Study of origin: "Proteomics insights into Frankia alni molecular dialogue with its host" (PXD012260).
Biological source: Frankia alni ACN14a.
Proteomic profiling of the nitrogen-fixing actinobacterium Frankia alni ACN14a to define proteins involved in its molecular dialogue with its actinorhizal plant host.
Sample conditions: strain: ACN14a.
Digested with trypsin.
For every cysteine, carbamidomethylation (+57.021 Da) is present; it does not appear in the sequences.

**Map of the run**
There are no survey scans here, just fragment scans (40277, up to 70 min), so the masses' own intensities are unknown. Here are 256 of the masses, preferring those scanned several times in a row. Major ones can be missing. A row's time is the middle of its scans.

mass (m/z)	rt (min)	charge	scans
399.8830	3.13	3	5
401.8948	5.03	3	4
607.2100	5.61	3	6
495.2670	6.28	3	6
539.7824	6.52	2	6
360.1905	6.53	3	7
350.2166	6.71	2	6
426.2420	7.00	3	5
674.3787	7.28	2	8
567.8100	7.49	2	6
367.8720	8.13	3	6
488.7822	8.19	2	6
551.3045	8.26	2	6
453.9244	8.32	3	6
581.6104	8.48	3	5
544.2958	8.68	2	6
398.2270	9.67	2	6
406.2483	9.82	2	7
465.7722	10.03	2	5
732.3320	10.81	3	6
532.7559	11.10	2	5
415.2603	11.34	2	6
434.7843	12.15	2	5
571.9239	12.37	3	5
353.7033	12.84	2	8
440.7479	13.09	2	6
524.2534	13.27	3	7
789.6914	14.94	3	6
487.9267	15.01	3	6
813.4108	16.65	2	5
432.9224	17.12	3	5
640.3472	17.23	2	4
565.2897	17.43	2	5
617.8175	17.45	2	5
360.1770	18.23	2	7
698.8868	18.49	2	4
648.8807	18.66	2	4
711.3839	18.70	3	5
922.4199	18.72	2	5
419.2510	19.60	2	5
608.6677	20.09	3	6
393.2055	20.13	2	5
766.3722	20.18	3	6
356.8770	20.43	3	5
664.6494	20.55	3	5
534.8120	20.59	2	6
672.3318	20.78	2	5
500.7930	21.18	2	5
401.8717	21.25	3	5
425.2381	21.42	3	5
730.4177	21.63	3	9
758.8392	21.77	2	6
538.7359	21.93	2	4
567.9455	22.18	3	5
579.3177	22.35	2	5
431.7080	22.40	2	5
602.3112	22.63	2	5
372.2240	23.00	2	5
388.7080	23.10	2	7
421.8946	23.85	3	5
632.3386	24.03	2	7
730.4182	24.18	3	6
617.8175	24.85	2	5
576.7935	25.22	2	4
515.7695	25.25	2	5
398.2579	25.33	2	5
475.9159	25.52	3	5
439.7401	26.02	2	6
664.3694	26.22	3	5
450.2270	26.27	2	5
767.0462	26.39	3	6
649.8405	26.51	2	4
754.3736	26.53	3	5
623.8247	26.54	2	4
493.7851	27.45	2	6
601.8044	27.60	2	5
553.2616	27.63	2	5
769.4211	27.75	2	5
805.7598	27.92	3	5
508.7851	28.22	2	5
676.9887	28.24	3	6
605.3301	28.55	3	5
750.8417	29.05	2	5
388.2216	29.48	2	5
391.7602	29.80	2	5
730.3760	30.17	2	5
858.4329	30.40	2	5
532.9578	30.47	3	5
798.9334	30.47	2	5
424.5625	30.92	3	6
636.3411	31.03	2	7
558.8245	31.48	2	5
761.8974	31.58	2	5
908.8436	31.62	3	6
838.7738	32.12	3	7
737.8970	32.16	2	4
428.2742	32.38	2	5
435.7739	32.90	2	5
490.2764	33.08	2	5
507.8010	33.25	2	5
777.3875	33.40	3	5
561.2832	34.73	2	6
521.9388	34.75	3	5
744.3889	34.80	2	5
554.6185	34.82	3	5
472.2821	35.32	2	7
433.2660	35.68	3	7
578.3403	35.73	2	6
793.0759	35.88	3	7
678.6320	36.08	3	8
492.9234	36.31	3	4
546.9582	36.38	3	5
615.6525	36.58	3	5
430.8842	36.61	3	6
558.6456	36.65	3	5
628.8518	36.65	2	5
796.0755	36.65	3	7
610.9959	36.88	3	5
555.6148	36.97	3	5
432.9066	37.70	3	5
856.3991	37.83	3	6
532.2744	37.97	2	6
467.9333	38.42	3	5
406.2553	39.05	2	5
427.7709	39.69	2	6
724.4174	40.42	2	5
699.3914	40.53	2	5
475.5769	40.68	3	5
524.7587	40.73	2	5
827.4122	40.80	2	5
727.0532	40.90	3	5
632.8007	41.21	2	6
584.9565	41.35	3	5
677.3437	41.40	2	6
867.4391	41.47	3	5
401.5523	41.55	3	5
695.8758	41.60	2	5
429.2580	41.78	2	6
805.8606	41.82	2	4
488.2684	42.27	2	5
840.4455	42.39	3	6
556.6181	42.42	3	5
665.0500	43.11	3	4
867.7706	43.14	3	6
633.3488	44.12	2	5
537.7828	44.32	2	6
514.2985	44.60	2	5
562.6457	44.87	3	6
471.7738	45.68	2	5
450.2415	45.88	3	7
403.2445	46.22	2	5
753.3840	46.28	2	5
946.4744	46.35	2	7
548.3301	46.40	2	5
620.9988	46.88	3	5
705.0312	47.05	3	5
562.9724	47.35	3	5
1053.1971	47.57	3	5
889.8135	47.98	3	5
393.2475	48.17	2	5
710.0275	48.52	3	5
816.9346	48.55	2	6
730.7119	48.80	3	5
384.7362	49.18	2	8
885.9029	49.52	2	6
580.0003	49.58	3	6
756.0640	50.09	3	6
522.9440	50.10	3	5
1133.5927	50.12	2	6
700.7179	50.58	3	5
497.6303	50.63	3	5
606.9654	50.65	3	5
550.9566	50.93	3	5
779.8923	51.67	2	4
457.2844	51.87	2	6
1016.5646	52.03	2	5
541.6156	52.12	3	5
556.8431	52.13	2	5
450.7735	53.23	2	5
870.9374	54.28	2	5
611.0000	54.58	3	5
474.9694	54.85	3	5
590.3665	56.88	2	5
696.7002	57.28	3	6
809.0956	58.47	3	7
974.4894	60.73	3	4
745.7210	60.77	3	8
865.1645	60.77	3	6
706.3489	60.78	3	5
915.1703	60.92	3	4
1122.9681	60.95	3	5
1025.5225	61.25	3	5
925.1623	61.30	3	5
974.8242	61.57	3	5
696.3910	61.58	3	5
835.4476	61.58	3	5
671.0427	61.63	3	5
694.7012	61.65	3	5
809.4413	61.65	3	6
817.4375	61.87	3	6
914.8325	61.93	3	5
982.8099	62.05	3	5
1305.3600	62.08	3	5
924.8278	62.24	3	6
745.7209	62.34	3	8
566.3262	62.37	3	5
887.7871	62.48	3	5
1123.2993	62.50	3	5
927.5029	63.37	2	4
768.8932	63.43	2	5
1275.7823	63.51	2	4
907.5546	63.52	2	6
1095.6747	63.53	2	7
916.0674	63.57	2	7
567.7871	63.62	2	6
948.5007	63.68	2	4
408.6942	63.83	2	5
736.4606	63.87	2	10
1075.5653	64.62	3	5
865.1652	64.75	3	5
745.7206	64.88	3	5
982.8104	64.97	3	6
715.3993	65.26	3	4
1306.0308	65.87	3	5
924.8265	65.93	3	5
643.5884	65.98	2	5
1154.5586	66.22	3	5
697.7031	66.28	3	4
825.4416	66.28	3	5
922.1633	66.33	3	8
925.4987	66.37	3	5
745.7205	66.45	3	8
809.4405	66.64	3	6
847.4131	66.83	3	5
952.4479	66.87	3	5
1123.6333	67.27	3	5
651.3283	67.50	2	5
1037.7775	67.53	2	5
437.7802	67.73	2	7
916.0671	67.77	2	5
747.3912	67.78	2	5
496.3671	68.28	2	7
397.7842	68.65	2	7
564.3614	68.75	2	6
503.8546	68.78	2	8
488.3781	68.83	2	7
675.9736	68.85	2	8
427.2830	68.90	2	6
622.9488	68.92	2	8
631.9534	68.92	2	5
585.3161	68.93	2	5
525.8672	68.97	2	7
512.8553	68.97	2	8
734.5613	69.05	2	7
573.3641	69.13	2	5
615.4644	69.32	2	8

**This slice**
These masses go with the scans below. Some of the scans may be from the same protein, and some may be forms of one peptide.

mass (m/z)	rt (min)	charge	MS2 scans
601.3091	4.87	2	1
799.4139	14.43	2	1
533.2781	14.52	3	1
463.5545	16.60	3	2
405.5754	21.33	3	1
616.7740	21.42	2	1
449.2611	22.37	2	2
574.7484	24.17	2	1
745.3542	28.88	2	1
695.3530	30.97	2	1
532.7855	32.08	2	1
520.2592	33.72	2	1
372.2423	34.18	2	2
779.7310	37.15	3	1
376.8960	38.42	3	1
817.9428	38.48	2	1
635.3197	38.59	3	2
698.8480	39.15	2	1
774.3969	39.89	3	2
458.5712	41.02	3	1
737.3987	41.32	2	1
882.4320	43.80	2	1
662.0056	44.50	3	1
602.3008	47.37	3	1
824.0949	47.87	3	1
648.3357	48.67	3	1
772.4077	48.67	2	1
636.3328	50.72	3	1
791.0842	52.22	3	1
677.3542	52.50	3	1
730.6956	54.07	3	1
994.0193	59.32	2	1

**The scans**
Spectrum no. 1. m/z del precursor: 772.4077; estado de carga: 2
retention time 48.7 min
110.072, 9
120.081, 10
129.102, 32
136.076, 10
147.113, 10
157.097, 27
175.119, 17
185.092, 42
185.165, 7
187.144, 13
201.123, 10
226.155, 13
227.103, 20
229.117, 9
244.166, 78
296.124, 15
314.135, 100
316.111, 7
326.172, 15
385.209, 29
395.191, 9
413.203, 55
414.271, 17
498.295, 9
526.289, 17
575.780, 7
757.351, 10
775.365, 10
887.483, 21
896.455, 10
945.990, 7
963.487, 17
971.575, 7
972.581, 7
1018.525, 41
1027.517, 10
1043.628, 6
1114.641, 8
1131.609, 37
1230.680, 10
Ranking:
#1 SPEVIMDSATVGIPK (99%)
Peak labels: {"y1": 147.113, "y2": 244.166, "y4": 414.271, "y9": 887.483, "y10": 1018.525, "y11": 1131.609, "y12": 1230.680, "b2": 185.092, "b3": 314.135, "b4": 413.203, "b5": 526.289, "y1-18": 129.102, "y2-18": 226.155, "b3-18": 296.124, "b4-18": 395.191, "a2": 157.097, "a4": 385.209, "a5": 498.295, "internal TV": 201.123, "internal PE": 227.103, "internal EV": 229.117, "internal PEV": 326.172}

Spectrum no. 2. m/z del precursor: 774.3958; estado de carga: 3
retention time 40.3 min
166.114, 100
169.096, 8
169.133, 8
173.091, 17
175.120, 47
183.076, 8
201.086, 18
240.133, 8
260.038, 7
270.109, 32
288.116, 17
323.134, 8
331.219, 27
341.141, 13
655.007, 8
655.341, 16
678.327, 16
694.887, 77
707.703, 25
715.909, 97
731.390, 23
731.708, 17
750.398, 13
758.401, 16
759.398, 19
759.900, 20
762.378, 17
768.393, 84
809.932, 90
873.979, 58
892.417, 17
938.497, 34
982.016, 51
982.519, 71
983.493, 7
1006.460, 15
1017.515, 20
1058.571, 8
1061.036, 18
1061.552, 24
Ranking:
#1 EASASEKTEPGVLLGTFSADRR (90%)
Peak labels: {"y1": 175.120, "y2": 331.219, "y2(2+)": 166.114, "y13(2+)": 694.887, "y14(2+)": 759.398, "y15(2+)": 809.932, "y16(2+)": 873.979, "y17(2+)": 938.497, "y18(2+)": 982.016, "y19(2+)": 1017.515, "y20(2+)": 1061.036, "y20(3+)": 707.703, "b2": 201.086, "b3": 288.116, "y8-17": 892.417, "y14-18(2+)": 750.398, "b2-18": 183.076, "b3-18": 270.109, "b4-18": 341.141, "a2": 173.091, "p-18(3+)": 768.393, "y14(2+) 13C": 759.900, "y18(2+) 13C": 982.519}

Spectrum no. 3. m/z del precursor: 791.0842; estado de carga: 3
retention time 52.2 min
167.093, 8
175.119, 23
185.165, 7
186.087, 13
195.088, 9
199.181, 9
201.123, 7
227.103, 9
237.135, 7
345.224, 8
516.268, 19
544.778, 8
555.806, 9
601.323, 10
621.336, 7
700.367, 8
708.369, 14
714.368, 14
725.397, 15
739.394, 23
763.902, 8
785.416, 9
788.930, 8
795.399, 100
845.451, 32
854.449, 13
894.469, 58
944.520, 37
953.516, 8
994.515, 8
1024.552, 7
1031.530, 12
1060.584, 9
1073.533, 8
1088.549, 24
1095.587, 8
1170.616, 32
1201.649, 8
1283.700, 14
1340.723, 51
Ranking:
#1 LLAERFDVPELGHVSSFEAVR (99%)
Peak labels: {"y1": 175.119, "y3": 345.224, "y5": 621.336, "y6": 708.369, "y7": 795.399, "y8": 894.469, "y9": 1031.530, "y9(2+)": 516.268, "y10": 1088.549, "y10(2+)": 544.778, "y11(2+)": 601.323, "y13(2+)": 714.368, "y14(2+)": 763.902, "b7": 845.451, "b8": 944.520, "b10": 1170.616, "b11": 1283.700, "b12": 1340.723, "b13(2+)": 739.394, "b14(2+)": 788.930, "b9-17": 1024.552, "a2": 199.181, "p-17(3+)": 785.416, "internal GH-28": 167.093, "internal GH": 195.088, "internal PE": 227.103, "internal HV": 237.135}

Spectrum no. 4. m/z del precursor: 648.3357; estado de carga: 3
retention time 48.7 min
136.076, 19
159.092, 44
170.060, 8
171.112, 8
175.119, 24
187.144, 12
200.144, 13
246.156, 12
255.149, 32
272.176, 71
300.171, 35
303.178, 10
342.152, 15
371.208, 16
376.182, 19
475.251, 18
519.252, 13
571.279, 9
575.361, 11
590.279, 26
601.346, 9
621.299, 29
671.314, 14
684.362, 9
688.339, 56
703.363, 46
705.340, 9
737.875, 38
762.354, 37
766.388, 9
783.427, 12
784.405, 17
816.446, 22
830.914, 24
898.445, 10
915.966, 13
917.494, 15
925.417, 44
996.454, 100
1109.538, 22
Ranking:
#1 FGHIDTLNQTILDVNDK (99%)
Peak labels: {"y3": 376.182, "y4": 475.251, "y5": 590.279, "y6": 703.363, "y7": 816.446, "y8": 917.494, "b6": 671.314, "b7": 784.405, "b8": 898.445, "b7-18": 766.388, "b10-18": 1109.538}

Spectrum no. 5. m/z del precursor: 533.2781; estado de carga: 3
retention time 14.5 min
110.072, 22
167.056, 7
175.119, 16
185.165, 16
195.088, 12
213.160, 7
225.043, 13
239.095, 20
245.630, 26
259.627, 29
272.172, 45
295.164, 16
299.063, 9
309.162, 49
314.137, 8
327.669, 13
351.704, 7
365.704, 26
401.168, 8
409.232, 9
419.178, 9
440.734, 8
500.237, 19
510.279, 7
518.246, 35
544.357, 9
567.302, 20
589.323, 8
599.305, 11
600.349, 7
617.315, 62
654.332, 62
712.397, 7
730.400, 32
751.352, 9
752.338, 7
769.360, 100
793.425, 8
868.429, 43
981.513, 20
Ranking:
#1 HGHSVVLVDSGTHPR (99%)
Peak labels: {"y1": 175.119, "y2": 272.172, "y3": 409.232, "y4": 510.279, "y5": 567.302, "y6": 654.332, "y6(2+)": 327.669, "y7": 769.360, "y8": 868.429, "y9": 981.513, "b2": 195.088, "b4": 419.178, "b5": 518.246, "b5(2+)": 259.627, "b6": 617.315, "b6(2+)": 309.162, "b7": 730.400, "b7(2+)": 365.704, "y7-18": 751.352, "y7-17": 752.338, "b3-18": 314.137, "b4-18": 401.168, "b5-18": 500.237, "b6-18": 599.305, "b7-18": 712.397, "a6": 589.323, "internal VL-28": 185.165, "internal VL": 213.160, "immonium H": 110.072}

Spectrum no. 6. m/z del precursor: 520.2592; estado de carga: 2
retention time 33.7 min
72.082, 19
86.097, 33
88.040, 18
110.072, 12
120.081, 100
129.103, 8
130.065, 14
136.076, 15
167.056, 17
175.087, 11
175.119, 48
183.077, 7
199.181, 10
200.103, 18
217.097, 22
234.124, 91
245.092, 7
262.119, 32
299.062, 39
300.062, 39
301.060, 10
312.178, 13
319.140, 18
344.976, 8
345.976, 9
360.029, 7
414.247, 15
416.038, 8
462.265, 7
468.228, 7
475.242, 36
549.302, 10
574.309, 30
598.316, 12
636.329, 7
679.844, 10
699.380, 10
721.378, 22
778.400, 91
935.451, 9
Ranking:
#1 NFGFVYHR (99%)
Peak labels: {"y1": 175.119, "y2": 312.178, "y3": 475.242, "y4": 574.309, "y5": 721.378, "y6": 778.400, "b2": 262.119, "b3": 319.140, "b2-17": 245.092, "a2": 234.124, "immonium V": 72.082, "immonium H": 110.072, "immonium F": 120.081, "immonium Y": 136.076}

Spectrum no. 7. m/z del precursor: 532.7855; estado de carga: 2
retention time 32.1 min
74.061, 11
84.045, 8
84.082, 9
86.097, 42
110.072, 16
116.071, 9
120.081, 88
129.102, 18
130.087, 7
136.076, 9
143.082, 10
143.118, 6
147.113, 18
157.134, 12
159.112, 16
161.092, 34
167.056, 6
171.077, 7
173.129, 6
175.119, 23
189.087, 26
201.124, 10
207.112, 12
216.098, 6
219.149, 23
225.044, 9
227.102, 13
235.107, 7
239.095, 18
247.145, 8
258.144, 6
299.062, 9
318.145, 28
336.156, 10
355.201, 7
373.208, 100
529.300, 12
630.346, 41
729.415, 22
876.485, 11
Ranking:
#1 TSFVTGVPEK (99%)
Peak labels: {"y1": 147.113, "y3": 373.208, "y5": 529.300, "y6": 630.346, "y7": 729.415, "y8": 876.485, "b2": 189.087, "b3": 336.156, "y1-18": 129.102, "y1-17": 130.087, "y2-18": 258.144, "y3-18": 355.201, "b2-18": 171.077, "b3-18": 318.145, "a1": 74.061, "a2": 161.092, "internal VT-28": 173.129, "internal VT": 201.124, "internal SF-28": 207.112, "internal FV-28": 219.149, "internal PE": 227.102, "internal SF": 235.107, "internal FV": 247.145, "immonium E-18": 84.045, "immonium K-17": 84.082, "immonium F": 120.081}

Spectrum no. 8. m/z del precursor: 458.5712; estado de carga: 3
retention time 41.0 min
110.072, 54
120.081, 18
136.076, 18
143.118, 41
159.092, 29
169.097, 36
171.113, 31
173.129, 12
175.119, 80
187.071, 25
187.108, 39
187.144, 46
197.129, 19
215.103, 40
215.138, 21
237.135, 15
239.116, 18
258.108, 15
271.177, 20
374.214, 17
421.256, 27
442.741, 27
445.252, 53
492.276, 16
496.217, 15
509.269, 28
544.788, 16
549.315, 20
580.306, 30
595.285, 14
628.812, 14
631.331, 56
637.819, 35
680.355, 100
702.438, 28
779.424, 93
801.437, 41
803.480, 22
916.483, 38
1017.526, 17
Ranking:
#1 VDAATHVMQVFR (99%)
Peak labels: {"y1": 175.119, "y3": 421.256, "y4": 549.315, "y5": 680.355, "y6": 779.424, "y7": 916.483, "y8": 1017.526, "y8(2+)": 509.269, "y9(2+)": 544.788, "y10(2+)": 580.306, "y11(2+)": 637.819, "b2": 215.103, "b6": 595.285, "y11-18(2+)": 628.812, "a2": 187.108, "internal DA": 187.071, "internal HV": 237.135, "internal TH": 239.116, "internal DAA": 258.108, "immonium H": 110.072, "immonium F": 120.081}
Another precursor seems to contribute: IGLWAAQR (2+, m/z 457.76): b2 171.113, y3 374.214, y4 445.252, y5 631.331, y7 801.437

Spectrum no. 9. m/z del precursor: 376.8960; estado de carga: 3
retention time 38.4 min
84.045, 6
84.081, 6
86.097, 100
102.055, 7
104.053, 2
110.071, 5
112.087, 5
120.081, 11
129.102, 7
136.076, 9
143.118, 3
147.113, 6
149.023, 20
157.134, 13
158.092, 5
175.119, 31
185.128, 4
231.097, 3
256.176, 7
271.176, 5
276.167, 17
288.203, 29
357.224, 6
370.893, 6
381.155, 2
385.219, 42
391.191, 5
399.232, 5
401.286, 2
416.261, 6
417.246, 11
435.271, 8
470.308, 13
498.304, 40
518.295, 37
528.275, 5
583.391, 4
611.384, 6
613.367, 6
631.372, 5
Ranking:
#1 RVELLTELR (99%)
Peak labels: {"y1": 175.119, "y2": 288.203, "y3": 417.246, "y4": 518.295, "y5": 631.372, "b2": 256.176, "b3": 385.219, "b4": 498.304, "b5": 611.384, "y1-17": 158.092, "y2-17": 271.176, "y3-18": 399.232, "y5-18": 613.367, "b2-17(2+)": 120.081, "a3": 357.224, "a4": 470.308, "a5": 583.391, "p-18(3+)": 370.893, "internal TE": 231.097, "immonium E-18": 84.045, "immonium L/I": 86.097, "immonium E": 102.055, "immonium R-17": 112.087}

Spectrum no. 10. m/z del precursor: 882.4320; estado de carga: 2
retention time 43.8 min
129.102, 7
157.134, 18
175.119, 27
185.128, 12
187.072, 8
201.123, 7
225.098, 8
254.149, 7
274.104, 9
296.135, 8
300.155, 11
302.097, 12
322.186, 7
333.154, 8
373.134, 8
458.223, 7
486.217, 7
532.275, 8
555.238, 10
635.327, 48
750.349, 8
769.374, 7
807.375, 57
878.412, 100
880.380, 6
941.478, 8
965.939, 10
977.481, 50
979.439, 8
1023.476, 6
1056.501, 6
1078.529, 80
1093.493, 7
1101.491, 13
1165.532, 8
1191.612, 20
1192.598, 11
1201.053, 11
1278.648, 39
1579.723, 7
Ranking:
#1 ALDGESLTVAGDGQQFR (99%)
Peak labels: {"y1": 175.119, "y2": 322.186, "y5": 635.327, "y6": 750.349, "y7": 807.375, "y8": 878.412, "y9": 977.481, "y10": 1078.529, "y11": 1191.612, "y12": 1278.648, "y15": 1579.723, "b2": 185.128, "b3": 300.155, "b5": 486.217, "b6-18": 555.238, "b8-18": 769.374, "a2": 157.134, "a5": 458.223, "internal GE": 187.072, "internal SL": 201.123, "internal GES": 274.104, "internal DGE": 302.097}

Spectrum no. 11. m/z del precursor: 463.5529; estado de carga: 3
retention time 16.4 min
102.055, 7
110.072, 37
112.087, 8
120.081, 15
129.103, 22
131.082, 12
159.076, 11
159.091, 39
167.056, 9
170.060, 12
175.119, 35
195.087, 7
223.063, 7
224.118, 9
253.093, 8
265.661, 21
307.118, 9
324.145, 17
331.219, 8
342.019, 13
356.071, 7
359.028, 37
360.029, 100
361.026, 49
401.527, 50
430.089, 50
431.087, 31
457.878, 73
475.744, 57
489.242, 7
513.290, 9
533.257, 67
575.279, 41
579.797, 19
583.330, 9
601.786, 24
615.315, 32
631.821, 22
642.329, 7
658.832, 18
Ranking:
#1 WHDGSFEAQRR (99%)
Peak labels: {"y1": 175.119, "y2": 331.219, "y4(2+)": 265.661, "y8(2+)": 475.744, "y9(2+)": 533.257, "y10(2+)": 601.786, "y10(3+)": 401.527, "b2": 324.145, "y4-17": 513.290, "y5-17": 642.329, "p-17(3+)": 457.878, "internal HD": 253.093, "immonium E": 102.055, "immonium H": 110.072, "immonium R-17": 112.087, "immonium F": 120.081, "immonium W": 159.091}

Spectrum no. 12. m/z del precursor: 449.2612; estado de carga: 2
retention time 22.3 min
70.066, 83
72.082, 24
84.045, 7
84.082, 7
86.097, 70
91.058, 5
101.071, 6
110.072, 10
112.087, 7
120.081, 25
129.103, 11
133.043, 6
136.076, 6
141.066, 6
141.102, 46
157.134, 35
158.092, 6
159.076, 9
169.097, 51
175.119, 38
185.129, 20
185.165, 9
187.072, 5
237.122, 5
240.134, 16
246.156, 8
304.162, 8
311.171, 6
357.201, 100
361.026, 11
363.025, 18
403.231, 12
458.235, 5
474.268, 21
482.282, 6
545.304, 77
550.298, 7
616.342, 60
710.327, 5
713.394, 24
Ranking:
#1 LAPAAAVER (99%)
Peak labels: {"y1": 175.119, "y2": 304.162, "y3": 403.231, "y4": 474.268, "y5": 545.304, "y6": 616.342, "y7": 713.394, "y7(2+)": 357.201, "b2": 185.129, "y1-17": 158.092, "a2": 157.134, "internal AP-28": 141.102, "internal AP": 169.097, "internal APA": 240.134, "internal APAA": 311.171, "immonium P": 70.066, "immonium V": 72.082, "immonium E-18": 84.045, "immonium L/I": 86.097, "immonium R-17": 112.087}

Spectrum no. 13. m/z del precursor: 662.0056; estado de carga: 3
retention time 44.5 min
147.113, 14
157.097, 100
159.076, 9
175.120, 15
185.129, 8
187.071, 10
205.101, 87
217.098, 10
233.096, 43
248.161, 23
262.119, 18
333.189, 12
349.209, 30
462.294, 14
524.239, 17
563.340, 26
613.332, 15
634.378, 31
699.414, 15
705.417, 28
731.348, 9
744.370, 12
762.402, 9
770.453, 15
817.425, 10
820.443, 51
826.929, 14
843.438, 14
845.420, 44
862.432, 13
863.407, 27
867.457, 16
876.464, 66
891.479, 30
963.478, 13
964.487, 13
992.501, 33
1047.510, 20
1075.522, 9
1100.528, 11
Ranking:
#1 TMVERVEFTADAATLTTK (99%)
Peak labels: {"y1": 147.113, "y2": 248.161, "y3": 349.209, "y4": 462.294, "y5": 563.340, "y6": 634.378, "y7": 705.417, "y8": 820.443, "y9": 891.479, "y14(2+)": 762.402, "y15(2+)": 826.929, "y16(2+)": 876.464, "b2": 233.096, "b7": 845.420, "y16-18(2+)": 867.457, "b9-18": 1075.522, "a2": 205.101, "a7": 817.425, "internal AD-28": 159.076, "internal AD": 187.071}

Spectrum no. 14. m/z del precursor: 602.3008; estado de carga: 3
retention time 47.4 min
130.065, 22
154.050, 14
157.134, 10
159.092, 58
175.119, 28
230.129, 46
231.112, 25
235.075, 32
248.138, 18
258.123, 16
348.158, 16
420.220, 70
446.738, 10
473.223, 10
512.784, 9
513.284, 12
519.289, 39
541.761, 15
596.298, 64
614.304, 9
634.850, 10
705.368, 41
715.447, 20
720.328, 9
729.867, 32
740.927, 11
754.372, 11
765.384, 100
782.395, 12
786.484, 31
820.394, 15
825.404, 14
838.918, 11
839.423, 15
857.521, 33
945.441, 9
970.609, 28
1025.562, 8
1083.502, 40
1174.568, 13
Ranking:
#1 QFAGARPAWDWVSTGR (99%)
Peak labels: {"y1": 175.119, "y4": 420.220, "y5": 519.289, "y6": 705.368, "y7": 820.394, "y10": 1174.568, "y13(2+)": 729.867, "y14(2+)": 765.384, "y15(2+)": 838.918, "b2-18": 258.123, "b6-17": 614.304, "b8-17": 782.395, "b10-17": 1083.502, "b10-18(2+)": 541.761, "a2": 248.138, "p-18(3+)": 596.298, "immonium W": 159.092, "y15(2+) 13C": 839.423}

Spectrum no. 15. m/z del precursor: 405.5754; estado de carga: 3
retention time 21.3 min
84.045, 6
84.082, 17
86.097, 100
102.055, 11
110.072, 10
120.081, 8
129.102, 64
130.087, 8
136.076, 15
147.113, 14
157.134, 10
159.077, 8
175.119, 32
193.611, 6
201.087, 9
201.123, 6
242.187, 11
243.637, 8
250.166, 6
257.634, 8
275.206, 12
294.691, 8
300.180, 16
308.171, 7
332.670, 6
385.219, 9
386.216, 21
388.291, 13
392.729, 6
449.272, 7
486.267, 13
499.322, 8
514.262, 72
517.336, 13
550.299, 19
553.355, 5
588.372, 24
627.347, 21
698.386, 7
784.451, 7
Ranking:
#1 LRDEIAELKK (99%)
Peak labels: {"y1": 147.113, "y2": 275.206, "y3": 388.291, "y4": 517.336, "y5": 588.372, "y5(2+)": 294.691, "b3": 385.219, "b4": 514.262, "b4(2+)": 257.634, "b5": 627.347, "b6": 698.386, "y1-18": 129.102, "y1-17": 130.087, "y4-18": 499.322, "y4-18(2+)": 250.166, "a4": 486.267, "internal AE": 201.087, "internal LK": 242.187, "immonium E-18": 84.045, "immonium K-17": 84.082, "immonium L/I": 86.097, "immonium E": 102.055}

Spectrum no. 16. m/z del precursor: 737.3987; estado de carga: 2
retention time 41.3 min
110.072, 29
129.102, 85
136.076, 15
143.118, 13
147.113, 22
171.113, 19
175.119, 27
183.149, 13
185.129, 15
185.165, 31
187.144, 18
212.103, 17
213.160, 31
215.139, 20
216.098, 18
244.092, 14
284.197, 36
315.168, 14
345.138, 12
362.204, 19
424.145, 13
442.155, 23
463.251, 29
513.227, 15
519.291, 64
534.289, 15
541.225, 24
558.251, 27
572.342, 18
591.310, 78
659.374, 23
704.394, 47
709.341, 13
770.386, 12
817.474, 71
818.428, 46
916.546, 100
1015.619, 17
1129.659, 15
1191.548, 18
Ranking:
#1 AGDTNVVLLGATGTGK (99%)
Peak labels: {"y1": 147.113, "y4": 362.204, "y5": 463.251, "y6": 534.289, "y7": 591.310, "y8": 704.394, "y9": 817.474, "y10": 916.546, "y11": 1015.619, "y12": 1129.659, "b3": 244.092, "b4": 345.138, "b6": 558.251, "y1-18": 129.102, "b5-17": 442.155, "b6-17": 541.225, "a3": 216.098, "internal LG-28": 143.118, "internal LG": 171.113, "internal VL-28": 185.165, "internal VL": 213.160, "internal LLG": 284.197, "internal TNV": 315.168}

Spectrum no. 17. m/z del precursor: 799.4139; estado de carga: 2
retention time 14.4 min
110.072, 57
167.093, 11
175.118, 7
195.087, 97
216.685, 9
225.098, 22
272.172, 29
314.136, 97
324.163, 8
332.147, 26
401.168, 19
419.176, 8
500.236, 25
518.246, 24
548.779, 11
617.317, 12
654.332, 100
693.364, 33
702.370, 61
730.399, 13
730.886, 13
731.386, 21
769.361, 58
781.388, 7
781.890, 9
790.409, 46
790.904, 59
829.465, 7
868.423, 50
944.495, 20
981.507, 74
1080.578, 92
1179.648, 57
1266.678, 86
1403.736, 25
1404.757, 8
Same neutral mass as scan 5, at another charge and at about the same time. Shared peaks include that scan's b6, b7, y1, y2, y6, y7, y8 and y9.
Ranking:
#1 HGHSVVLVDSGTHPR (99%)
Peak labels: {"y1": 175.118, "y2": 272.172, "y6": 654.332, "y7": 769.361, "y8": 868.423, "y9": 981.507, "y10": 1080.578, "y11": 1179.648, "y12": 1266.678, "y13": 1403.736, "y13(2+)": 702.370, "y14(2+)": 730.886, "b2": 195.087, "b3": 332.147, "b4": 419.176, "b5": 518.246, "b6": 617.317, "b7": 730.399, "b8": 829.465, "b9": 944.495, "y13-18(2+)": 693.364, "b3-18": 314.136, "b4-18": 401.168, "b5-18": 500.236, "a2": 167.093, "p-18(2+)": 790.409, "p-17(2+)": 790.904, "internal HS": 225.098, "immonium H": 110.072, "y14(2+) 13C": 731.386}

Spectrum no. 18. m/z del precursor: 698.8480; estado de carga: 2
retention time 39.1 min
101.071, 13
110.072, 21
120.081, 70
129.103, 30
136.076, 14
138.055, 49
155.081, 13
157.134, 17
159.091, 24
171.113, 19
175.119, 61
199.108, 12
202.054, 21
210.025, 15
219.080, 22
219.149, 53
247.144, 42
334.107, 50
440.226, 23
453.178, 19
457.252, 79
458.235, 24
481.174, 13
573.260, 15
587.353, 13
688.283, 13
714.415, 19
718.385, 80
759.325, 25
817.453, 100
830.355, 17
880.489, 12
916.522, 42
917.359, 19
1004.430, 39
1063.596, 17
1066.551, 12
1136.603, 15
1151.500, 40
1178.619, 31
Ranking:
#1 AM(+15.99)DFVVGSAQISR (99%)
Peak labels: {"y1": 175.119, "y7": 718.385, "y8": 817.453, "y9": 916.522, "y10": 1063.596, "y11": 1178.619, "b2": 219.080, "b3": 334.107, "b4": 481.174, "b2-64": 155.081, "a4": 453.178, "immonium Q": 101.071, "immonium F": 120.081}
Another precursor seems to contribute: VFFSSAADDAPDR (2+, m/z 699.32): b2 247.144, y4 458.235, y5 573.260, y7 759.325, y10 1004.430, y11 1151.500

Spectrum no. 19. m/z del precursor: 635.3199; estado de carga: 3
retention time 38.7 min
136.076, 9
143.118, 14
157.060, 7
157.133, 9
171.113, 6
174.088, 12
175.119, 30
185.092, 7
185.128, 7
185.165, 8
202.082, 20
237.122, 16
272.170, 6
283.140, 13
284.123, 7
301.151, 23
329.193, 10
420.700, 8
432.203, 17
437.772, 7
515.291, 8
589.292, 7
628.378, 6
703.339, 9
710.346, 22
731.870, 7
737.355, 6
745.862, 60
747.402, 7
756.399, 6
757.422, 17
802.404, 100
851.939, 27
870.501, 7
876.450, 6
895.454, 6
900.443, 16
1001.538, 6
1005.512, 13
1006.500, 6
Ranking:
#1 NSVLANQFALREEPCR (99%)
Peak labels: {"y1": 175.119, "y3": 432.203, "y9(2+)": 589.292, "y11(2+)": 710.346, "y12(2+)": 745.862, "y13(2+)": 802.404, "y14(2+)": 851.939, "y15(2+)": 895.454, "b2": 202.082, "b3": 301.151, "y12-17(2+)": 737.355, "b3-18": 283.140, "b3-17": 284.123, "a2": 174.088, "internal LA-28": 157.133, "internal LA": 185.128}
Another precursor seems to contribute: TGNQIEISVPGR (2+, m/z 635.84): y3 329.193, y5 515.291, y6 628.378, y7 757.422, y8 870.501

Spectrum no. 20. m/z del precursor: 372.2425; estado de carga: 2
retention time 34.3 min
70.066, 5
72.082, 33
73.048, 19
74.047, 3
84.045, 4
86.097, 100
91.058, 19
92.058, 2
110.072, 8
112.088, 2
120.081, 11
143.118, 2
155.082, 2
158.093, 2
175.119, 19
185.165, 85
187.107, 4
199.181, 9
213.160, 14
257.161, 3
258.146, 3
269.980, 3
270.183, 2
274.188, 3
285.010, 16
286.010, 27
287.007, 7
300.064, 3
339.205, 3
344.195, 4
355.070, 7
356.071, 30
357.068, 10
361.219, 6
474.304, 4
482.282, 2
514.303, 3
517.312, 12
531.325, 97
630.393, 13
Ranking:
#1 LVGLSVR (99%)
Peak labels: {"y1": 175.119, "y2": 274.188, "y3": 361.219, "y4": 474.304, "y5": 531.325, "y6": 630.393, "b2": 213.160, "b3": 270.183, "y1-17": 158.093, "y2-17": 257.161, "y3-17": 344.195, "y5-17": 514.303, "a2": 185.165, "internal SV": 187.107, "internal GLS": 258.146, "immonium V": 72.082, "immonium L/I": 86.097, "immonium R-17": 112.088}

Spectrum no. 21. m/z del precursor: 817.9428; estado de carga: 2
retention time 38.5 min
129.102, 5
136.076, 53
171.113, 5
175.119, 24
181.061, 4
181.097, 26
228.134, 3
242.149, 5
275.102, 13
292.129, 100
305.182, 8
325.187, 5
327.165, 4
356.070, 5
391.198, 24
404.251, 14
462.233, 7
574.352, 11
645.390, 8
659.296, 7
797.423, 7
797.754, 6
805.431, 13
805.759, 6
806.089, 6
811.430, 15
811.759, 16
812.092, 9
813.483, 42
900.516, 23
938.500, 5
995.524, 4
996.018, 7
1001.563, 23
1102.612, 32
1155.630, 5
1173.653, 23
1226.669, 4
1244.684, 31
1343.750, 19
Ranking:
#1 YQVAATTSPAAGIVGTK (99%)
Peak labels: {"y3": 305.182, "y4": 404.251, "y6": 574.352, "y7": 645.390, "y9": 813.483, "y10": 900.516, "y11": 1001.563, "y12": 1102.612, "y13": 1173.653, "y14": 1244.684, "y15": 1343.750, "b2": 292.129, "b3": 391.198, "b4": 462.233, "y1-18": 129.102, "y13-18": 1155.630, "y14-18": 1226.669, "b2-17": 275.102, "internal VA": 171.113, "internal QV": 228.134, "internal VAA": 242.149, "internal SPAA": 327.165, "immonium Y": 136.076}

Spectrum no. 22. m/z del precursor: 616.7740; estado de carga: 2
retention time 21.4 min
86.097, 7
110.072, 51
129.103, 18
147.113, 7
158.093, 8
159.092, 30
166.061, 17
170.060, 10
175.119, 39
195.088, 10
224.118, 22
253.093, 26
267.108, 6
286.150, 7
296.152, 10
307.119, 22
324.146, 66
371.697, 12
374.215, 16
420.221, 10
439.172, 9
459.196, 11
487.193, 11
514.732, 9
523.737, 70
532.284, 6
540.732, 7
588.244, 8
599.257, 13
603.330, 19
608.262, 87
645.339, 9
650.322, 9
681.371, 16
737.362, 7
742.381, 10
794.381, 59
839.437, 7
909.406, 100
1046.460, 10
Compared with scan 11, this peptide measures about 156.10 Da lighter. The peaks in common include that scan's b2 and y1. Shifted by that mass, divided by the ion's charge: scan 11's y10(2+) to 523.737 (y9(2+) here).
Ranking:
#1 WHDGSFEAQR (99%)
Peak labels: {"y1": 175.119, "y3": 374.215, "y5": 650.322, "y6": 737.362, "y7": 794.381, "y8": 909.406, "y9": 1046.460, "y9(2+)": 523.737, "b2": 324.146, "b3": 439.172, "y1-17": 158.093, "y2-17": 286.150, "y9-18(2+)": 514.732, "a2": 296.152, "p-17(2+)": 608.262, "internal HD": 253.093, "immonium H": 110.072, "immonium W": 159.092}

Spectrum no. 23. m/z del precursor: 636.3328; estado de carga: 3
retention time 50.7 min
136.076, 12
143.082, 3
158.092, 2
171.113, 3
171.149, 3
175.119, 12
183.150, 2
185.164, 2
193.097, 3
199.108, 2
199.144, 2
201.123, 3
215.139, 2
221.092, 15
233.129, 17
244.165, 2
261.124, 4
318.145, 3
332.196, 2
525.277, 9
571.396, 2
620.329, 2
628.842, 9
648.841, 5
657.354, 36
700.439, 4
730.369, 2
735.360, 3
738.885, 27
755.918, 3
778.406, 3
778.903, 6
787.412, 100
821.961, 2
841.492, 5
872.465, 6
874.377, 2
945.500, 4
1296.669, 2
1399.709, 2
Ranking:
#1 YGIPYGPGMRDELVLAR (99%)
Peak labels: {"y1": 175.119, "y5": 571.396, "y6": 700.439, "y11(2+)": 628.842, "y12(2+)": 657.354, "y13(2+)": 738.885, "y14(2+)": 787.412, "y14(3+)": 525.277, "y16(2+)": 872.465, "b2": 221.092, "y1-17": 158.092, "y11-17(2+)": 620.329, "y12-17": 1296.669, "y12-17(2+)": 648.841, "y14-18(2+)": 778.406, "y14-17(2+)": 778.903, "a2": 193.097, "internal GI": 171.113, "internal PY-28": 233.129, "internal PY": 261.124, "internal PYG": 318.145, "immonium Y": 136.076}

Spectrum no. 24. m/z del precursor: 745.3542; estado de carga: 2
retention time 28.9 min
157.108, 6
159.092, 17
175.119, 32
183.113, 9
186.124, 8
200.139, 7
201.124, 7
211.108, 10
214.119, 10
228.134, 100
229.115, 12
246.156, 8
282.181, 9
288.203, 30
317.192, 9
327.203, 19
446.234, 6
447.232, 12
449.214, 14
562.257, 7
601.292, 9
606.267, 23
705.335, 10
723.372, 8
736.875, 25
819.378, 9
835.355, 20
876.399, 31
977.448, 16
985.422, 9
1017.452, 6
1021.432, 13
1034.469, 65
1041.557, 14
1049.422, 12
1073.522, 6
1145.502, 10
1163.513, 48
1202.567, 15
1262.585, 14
Ranking:
#1 LNVEGTGNVCEAAR (99%)
Peak labels: {"y1": 175.119, "y2": 246.156, "y3": 317.192, "y4": 446.234, "y5": 606.267, "y6": 705.335, "y7": 819.378, "y8": 876.399, "y9": 977.448, "y10": 1034.469, "y11": 1163.513, "y12": 1262.585, "b2": 228.134, "b3": 327.203, "y1-18": 157.108, "y11-18": 1145.502, "b2-17": 211.108, "a2": 200.139, "internal NV-28": 186.124, "internal NV": 214.119}
Another precursor seems to contribute: RYEPTVTPEEIR (2+, m/z 745.39): y2 288.203, b3 449.214, y9 1041.557, b9 1073.522, b10 1202.567

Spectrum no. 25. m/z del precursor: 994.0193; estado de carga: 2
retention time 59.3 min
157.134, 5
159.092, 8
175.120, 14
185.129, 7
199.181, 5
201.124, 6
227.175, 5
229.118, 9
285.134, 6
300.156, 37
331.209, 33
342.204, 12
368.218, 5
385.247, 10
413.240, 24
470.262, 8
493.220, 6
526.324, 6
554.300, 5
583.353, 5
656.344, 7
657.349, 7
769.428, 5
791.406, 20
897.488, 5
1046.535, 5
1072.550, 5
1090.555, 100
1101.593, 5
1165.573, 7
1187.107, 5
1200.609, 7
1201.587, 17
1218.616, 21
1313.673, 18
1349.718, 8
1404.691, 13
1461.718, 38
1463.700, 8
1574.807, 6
Ranking:
#1 ALDLLGWQPTTPFTDGVR (99%)
Peak labels: {"y1": 175.120, "y3": 331.209, "y7": 791.406, "y10": 1090.555, "y11": 1218.616, "y12": 1404.691, "y13": 1461.718, "y14": 1574.807, "b2": 185.129, "b3": 300.156, "b4": 413.240, "b5": 526.324, "b6": 583.353, "b7": 769.428, "b8": 897.488, "y10-18": 1072.550, "y11-18": 1200.609, "y11-17": 1201.587, "a2": 157.134, "a4": 385.247, "internal LL-28": 199.181, "internal LD-28": 201.124, "internal LL": 227.175, "internal LD": 229.118, "internal LDL": 342.204, "immonium W": 159.092}

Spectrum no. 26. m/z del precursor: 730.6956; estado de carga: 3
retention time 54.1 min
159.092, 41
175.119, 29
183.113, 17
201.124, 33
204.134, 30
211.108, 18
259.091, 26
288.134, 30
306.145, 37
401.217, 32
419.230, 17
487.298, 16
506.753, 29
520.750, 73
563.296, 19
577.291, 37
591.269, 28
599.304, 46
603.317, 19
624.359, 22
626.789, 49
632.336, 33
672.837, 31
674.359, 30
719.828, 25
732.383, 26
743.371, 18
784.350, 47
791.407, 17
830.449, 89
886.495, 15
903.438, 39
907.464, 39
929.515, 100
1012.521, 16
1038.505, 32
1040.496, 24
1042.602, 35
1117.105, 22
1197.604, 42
Ranking:
#1 EVEEIFVFPATHYVAGPER (90%)
Peak labels: {"y1": 175.119, "y3": 401.217, "y7": 791.407, "y11": 1197.604, "y11(2+)": 599.304, "y12(2+)": 672.837, "y9-17(2+)": 506.753, "b2-18": 211.108, "a2": 201.124}
Another precursor seems to contribute: AFSLIVVGATGNVGR (2+, m/z 730.91): b3 306.145, b4 419.230, y7 674.359, y9 830.449, y10 929.515, y11 1042.602

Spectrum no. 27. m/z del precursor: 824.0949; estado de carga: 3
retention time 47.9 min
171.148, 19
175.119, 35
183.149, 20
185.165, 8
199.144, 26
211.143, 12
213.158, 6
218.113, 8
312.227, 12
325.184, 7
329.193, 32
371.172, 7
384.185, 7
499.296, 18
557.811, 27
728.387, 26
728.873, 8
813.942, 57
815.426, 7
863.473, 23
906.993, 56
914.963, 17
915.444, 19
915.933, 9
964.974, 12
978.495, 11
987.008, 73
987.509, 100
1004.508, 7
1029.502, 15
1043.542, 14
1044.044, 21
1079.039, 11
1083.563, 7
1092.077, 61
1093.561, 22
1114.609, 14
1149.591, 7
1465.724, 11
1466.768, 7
Ranking:
#1 ATNPLCSVGLNLDAGRFPKEPGR via the M+1 peak (85%)
Peak labels: {"y1": 175.119, "y3": 329.193, "y10": 1114.609, "y10(2+)": 557.811, "y13(2+)": 728.873, "y15(2+)": 813.942, "y16(2+)": 863.473, "y17(2+)": 906.993, "y18(2+)": 987.008, "y19(2+)": 1043.542, "y20(2+)": 1092.077, "y20(3+)": 728.387, "b4": 384.185, "y18-17(2+)": 978.495, "y20-17(2+)": 1083.563, "b15-18": 1465.724, "internal PL-28": 183.149, "internal PL": 211.143, "internal PLC": 371.172, "y18(2+) 13C": 987.509, "y19(2+) 13C": 1044.044}

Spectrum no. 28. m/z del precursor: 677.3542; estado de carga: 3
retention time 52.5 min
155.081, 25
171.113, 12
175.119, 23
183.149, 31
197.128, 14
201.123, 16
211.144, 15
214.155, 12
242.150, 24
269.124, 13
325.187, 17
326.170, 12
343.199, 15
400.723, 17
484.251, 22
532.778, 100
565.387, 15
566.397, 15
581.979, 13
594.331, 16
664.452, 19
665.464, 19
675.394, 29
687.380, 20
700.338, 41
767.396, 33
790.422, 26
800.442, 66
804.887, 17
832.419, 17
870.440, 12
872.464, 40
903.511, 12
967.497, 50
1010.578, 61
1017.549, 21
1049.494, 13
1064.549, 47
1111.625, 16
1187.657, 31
Ranking:
#1 ATNPLCSVGLNLDAGRFPK (90%)
Peak labels: {"y6": 675.394, "y7": 790.422, "y8": 903.511, "y9": 1017.549, "y11": 1187.657, "y11(2+)": 594.331, "y13(2+)": 687.380, "y14(2+)": 767.396, "y16(2+)": 872.464, "y16(3+)": 581.979, "b2-18": 155.081, "b3-18": 269.124, "internal NPL": 325.187}
Another precursor seems to contribute: VAVQALTVSVPPGLPQNGER (3+, m/z 678.05): b2 171.113, y1 175.119, y6 700.338, y8 870.440, y9 967.497, y10 1064.549

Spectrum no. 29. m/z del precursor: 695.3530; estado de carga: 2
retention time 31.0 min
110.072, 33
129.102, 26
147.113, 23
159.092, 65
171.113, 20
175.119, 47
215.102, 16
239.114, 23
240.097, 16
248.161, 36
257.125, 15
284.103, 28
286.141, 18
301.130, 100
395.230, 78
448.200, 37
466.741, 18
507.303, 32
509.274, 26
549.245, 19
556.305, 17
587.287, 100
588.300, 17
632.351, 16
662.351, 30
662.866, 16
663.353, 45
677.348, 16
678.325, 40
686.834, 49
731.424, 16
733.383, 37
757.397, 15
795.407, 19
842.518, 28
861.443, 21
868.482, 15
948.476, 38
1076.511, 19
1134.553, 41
Against scan 8, this peptide measures about 16.00 Da heavier. The peaks in common include scan 8's b2 and y1. Moved by the same mass, divided by the ion's charge: that scan's y6 to 795.407, y10(2+) to 588.300.
Ranking:
#1 VDAATHVM(+15.99)QVFR (90%)
Peak labels: {"y1": 175.119, "y6": 795.407, "y7(2+)": 466.741, "y10(2+)": 588.300, "b2": 215.102, "b3": 286.141, "y5-64": 632.351, "y6-64": 731.424, "y7-64": 868.482, "y10-64(2+)": 556.305, "p-64(2+)": 663.353, "p-17(2+)": 686.834, "immonium H": 110.072}
Another precursor seems to contribute: QQWSQASADITR (2+, m/z 695.84): b2 257.125, y7 733.383, y8 861.443, y9 948.476, y10 1134.553

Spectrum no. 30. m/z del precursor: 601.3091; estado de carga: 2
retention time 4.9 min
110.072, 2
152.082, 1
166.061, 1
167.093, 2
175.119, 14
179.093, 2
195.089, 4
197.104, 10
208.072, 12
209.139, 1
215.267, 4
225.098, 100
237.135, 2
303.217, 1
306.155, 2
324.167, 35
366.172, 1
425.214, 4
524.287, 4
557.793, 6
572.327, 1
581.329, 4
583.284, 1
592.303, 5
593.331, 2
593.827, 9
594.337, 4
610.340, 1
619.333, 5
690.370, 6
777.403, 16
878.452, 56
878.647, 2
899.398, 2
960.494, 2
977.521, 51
Ranking:
#1 SHVTSACGVKR (99%)
Peak labels: {"y1": 175.119, "y2": 303.217, "y5": 619.333, "y6": 690.370, "y7": 777.403, "y8": 878.452, "y9": 977.521, "y10(2+)": 557.793, "b2": 225.098, "b3": 324.167, "b4": 425.214, "b6": 583.284, "b9": 899.398, "y9-17": 960.494, "b3-18": 306.155, "a2": 197.104, "p-18(2+)": 592.303, "internal HV-28": 209.139, "internal HV": 237.135, "immonium H": 110.072}

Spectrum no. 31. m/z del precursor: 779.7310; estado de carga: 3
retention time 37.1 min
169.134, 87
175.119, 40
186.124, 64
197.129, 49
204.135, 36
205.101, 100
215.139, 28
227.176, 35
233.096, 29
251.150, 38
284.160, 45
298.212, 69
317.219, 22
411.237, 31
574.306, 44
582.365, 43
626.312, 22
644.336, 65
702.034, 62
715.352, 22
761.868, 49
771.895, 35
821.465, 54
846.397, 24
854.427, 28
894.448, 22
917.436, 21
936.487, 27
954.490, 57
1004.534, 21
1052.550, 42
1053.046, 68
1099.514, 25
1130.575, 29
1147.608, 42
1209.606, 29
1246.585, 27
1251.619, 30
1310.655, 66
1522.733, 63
Ranking:
#1 TMPVSLGKPSSPSMDGPHNVLGK via the M+1 peak (90%)
Peak labels: {"y2": 204.135, "y3": 317.219, "y8": 821.465, "y8(2+)": 411.237, "y9": 936.487, "y12": 1251.619, "y12(2+)": 626.312, "y15": 1522.733, "y15(2+)": 761.868, "y17(2+)": 854.427, "y19(2+)": 954.490, "y21(2+)": 1052.550, "y21(3+)": 702.034, "b2": 233.096, "y2-18": 186.124, "a2": 205.101, "internal PVS": 284.160, "internal PVSLGK": 582.365, "y21(2+) 13C": 1053.046}

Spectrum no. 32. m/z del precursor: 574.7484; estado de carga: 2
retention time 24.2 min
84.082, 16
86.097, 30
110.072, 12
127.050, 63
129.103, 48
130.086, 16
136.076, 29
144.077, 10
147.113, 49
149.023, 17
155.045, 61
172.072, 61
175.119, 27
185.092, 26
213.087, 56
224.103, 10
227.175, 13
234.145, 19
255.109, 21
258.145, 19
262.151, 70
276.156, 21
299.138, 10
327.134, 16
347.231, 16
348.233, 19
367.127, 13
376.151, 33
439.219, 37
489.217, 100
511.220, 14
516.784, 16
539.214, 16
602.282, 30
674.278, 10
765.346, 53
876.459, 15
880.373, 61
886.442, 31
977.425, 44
Ranking:
#1 GNPDYYYEK (99%)
Peak labels: {"y1": 147.113, "y2": 276.156, "y3": 439.219, "y4": 602.282, "y5": 765.346, "y6": 880.373, "y7": 977.425, "y7(2+)": 489.217, "b2": 172.072, "y1-18": 129.103, "y1-17": 130.086, "y2-18": 258.145, "b2-17": 155.045, "b4-17": 367.127, "a2": 144.077, "internal PD-28": 185.092, "internal PD": 213.087, "internal YY-28": 299.138, "internal YY": 327.134, "internal PDY": 376.151, "internal PDYY": 539.214, "immonium K-17": 84.082, "immonium Y": 136.076}

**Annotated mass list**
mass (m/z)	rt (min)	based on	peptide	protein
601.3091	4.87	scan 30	SHVTSACGVKR	Halogenase (Q0RS73)
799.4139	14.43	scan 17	HGHSVVLVDSGTHPR	Halogenase (Q0RS73)
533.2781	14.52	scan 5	HGHSVVLVDSGTHPR	Halogenase (Q0RS73)
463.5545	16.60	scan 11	WHDGSFEAQRR	Halogenase (Q0RS73)
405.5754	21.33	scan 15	LRDEIAELKK	uvrB
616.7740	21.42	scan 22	WHDGSFEAQR	Halogenase (Q0RS73)
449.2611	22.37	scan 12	LAPAAAVER	Halogenase (Q0RS73)
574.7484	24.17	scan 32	GNPDYYYEK	Lipoprotein (Q0RH84)
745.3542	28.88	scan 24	LNVEGTGNVCEAAR	UDP-glucose 4-epimerase (Q0RTB8)
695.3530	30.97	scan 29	VDAATHVM(+15.99)QVFR	Lipoprotein (Q0RH84)
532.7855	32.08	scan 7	TSFVTGVPEK	Lipoprotein (Q0RH84)
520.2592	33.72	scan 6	NFGFVYHR	Halogenase (Q0RS73)
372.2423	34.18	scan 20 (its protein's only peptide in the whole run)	LVGLSVR	DUF2889 domain-containing protein (Q0RM13) (rests on one peptide)
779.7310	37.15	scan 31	TMPVSLGKPSSPSMDGPHNVLGK via the M+1 peak	Lipoprotein (Q0RH84)
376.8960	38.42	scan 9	RVELLTELR	uvrB
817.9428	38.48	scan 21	YQVAATTSPAAGIVGTK	Lipoprotein (Q0RH84)
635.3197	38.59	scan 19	NSVLANQFALREEPCR	Halogenase (Q0RS73)
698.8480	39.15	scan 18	AM(+15.99)DFVVGSAQISR	Lipoprotein (Q0RH84)
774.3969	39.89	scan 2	EASASEKTEPGVLLGTFSADRR	Lipoprotein (Q0RH84)
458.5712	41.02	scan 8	VDAATHVMQVFR	Lipoprotein (Q0RH84)
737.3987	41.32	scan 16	AGDTNVVLLGATGTGK	uvrB
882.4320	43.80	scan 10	ALDGESLTVAGDGQQFR	UDP-glucose 4-epimerase (Q0RTB8)
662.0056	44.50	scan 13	TMVERVEFTADAATLTTK	Halogenase (Q0RS73)
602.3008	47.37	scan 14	QFAGARPAWDWVSTGR	Halogenase (Q0RS73)
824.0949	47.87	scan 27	ATNPLCSVGLNLDAGRFPKEPGR via the M+1 peak	Halogenase (Q0RS73)
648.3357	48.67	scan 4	FGHIDTLNQTILDVNDK	Halogenase (Q0RS73)
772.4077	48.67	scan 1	SPEVIMDSATVGIPK	Lipoprotein (Q0RH84)
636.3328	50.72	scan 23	YGIPYGPGMRDELVLAR	UDP-glucose 4-epimerase (Q0RTB8)
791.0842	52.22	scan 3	LLAERFDVPELGHVSSFEAVR	Halogenase (Q0RS73)
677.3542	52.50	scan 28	ATNPLCSVGLNLDAGRFPK	Halogenase (Q0RS73)
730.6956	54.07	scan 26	EVEEIFVFPATHYVAGPER	uvrB
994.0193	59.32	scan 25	ALDLLGWQPTTPFTDGVR	UDP-glucose 4-epimerase (Q0RTB8)

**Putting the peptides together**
- Scans 1, 2, 7, 8, 18, 21, 29, 31 and 32: 8 peptides of Lipoprotein (FRAAL4507, Q0RH84). These scans cover residues 34-55, 69-85, 89-98, 192-216 and 223-269 of its 387 residues.
- Scans 3, 4, 5, 6, 11, 12, 13, 14, 17, 19, 22, 27, 28 and 30: 13 peptides of Halogenase (FRAAL0926, Q0RS73). These scans cover residues 27-41, 58-97, 147-164, 181-196, 252-274, 293-308, 367-383, 470-478 and 502-512 of its 549 residues.
- Scans 9, 15, 16 and 26: 4 peptides of UvrABC system protein B (uvrB, Q0RGY6). These scans cover residues 59-74, 265-283, 512-520 and 705-714 of its 725 residues.
- Scans 10, 23, 24 and 25: 4 peptides of UDP-glucose 4-epimerase (FRAAL0508, Q0RTB8). These scans cover residues 70-83, 153-169, 174-190 and 261-278 of its 309 residues.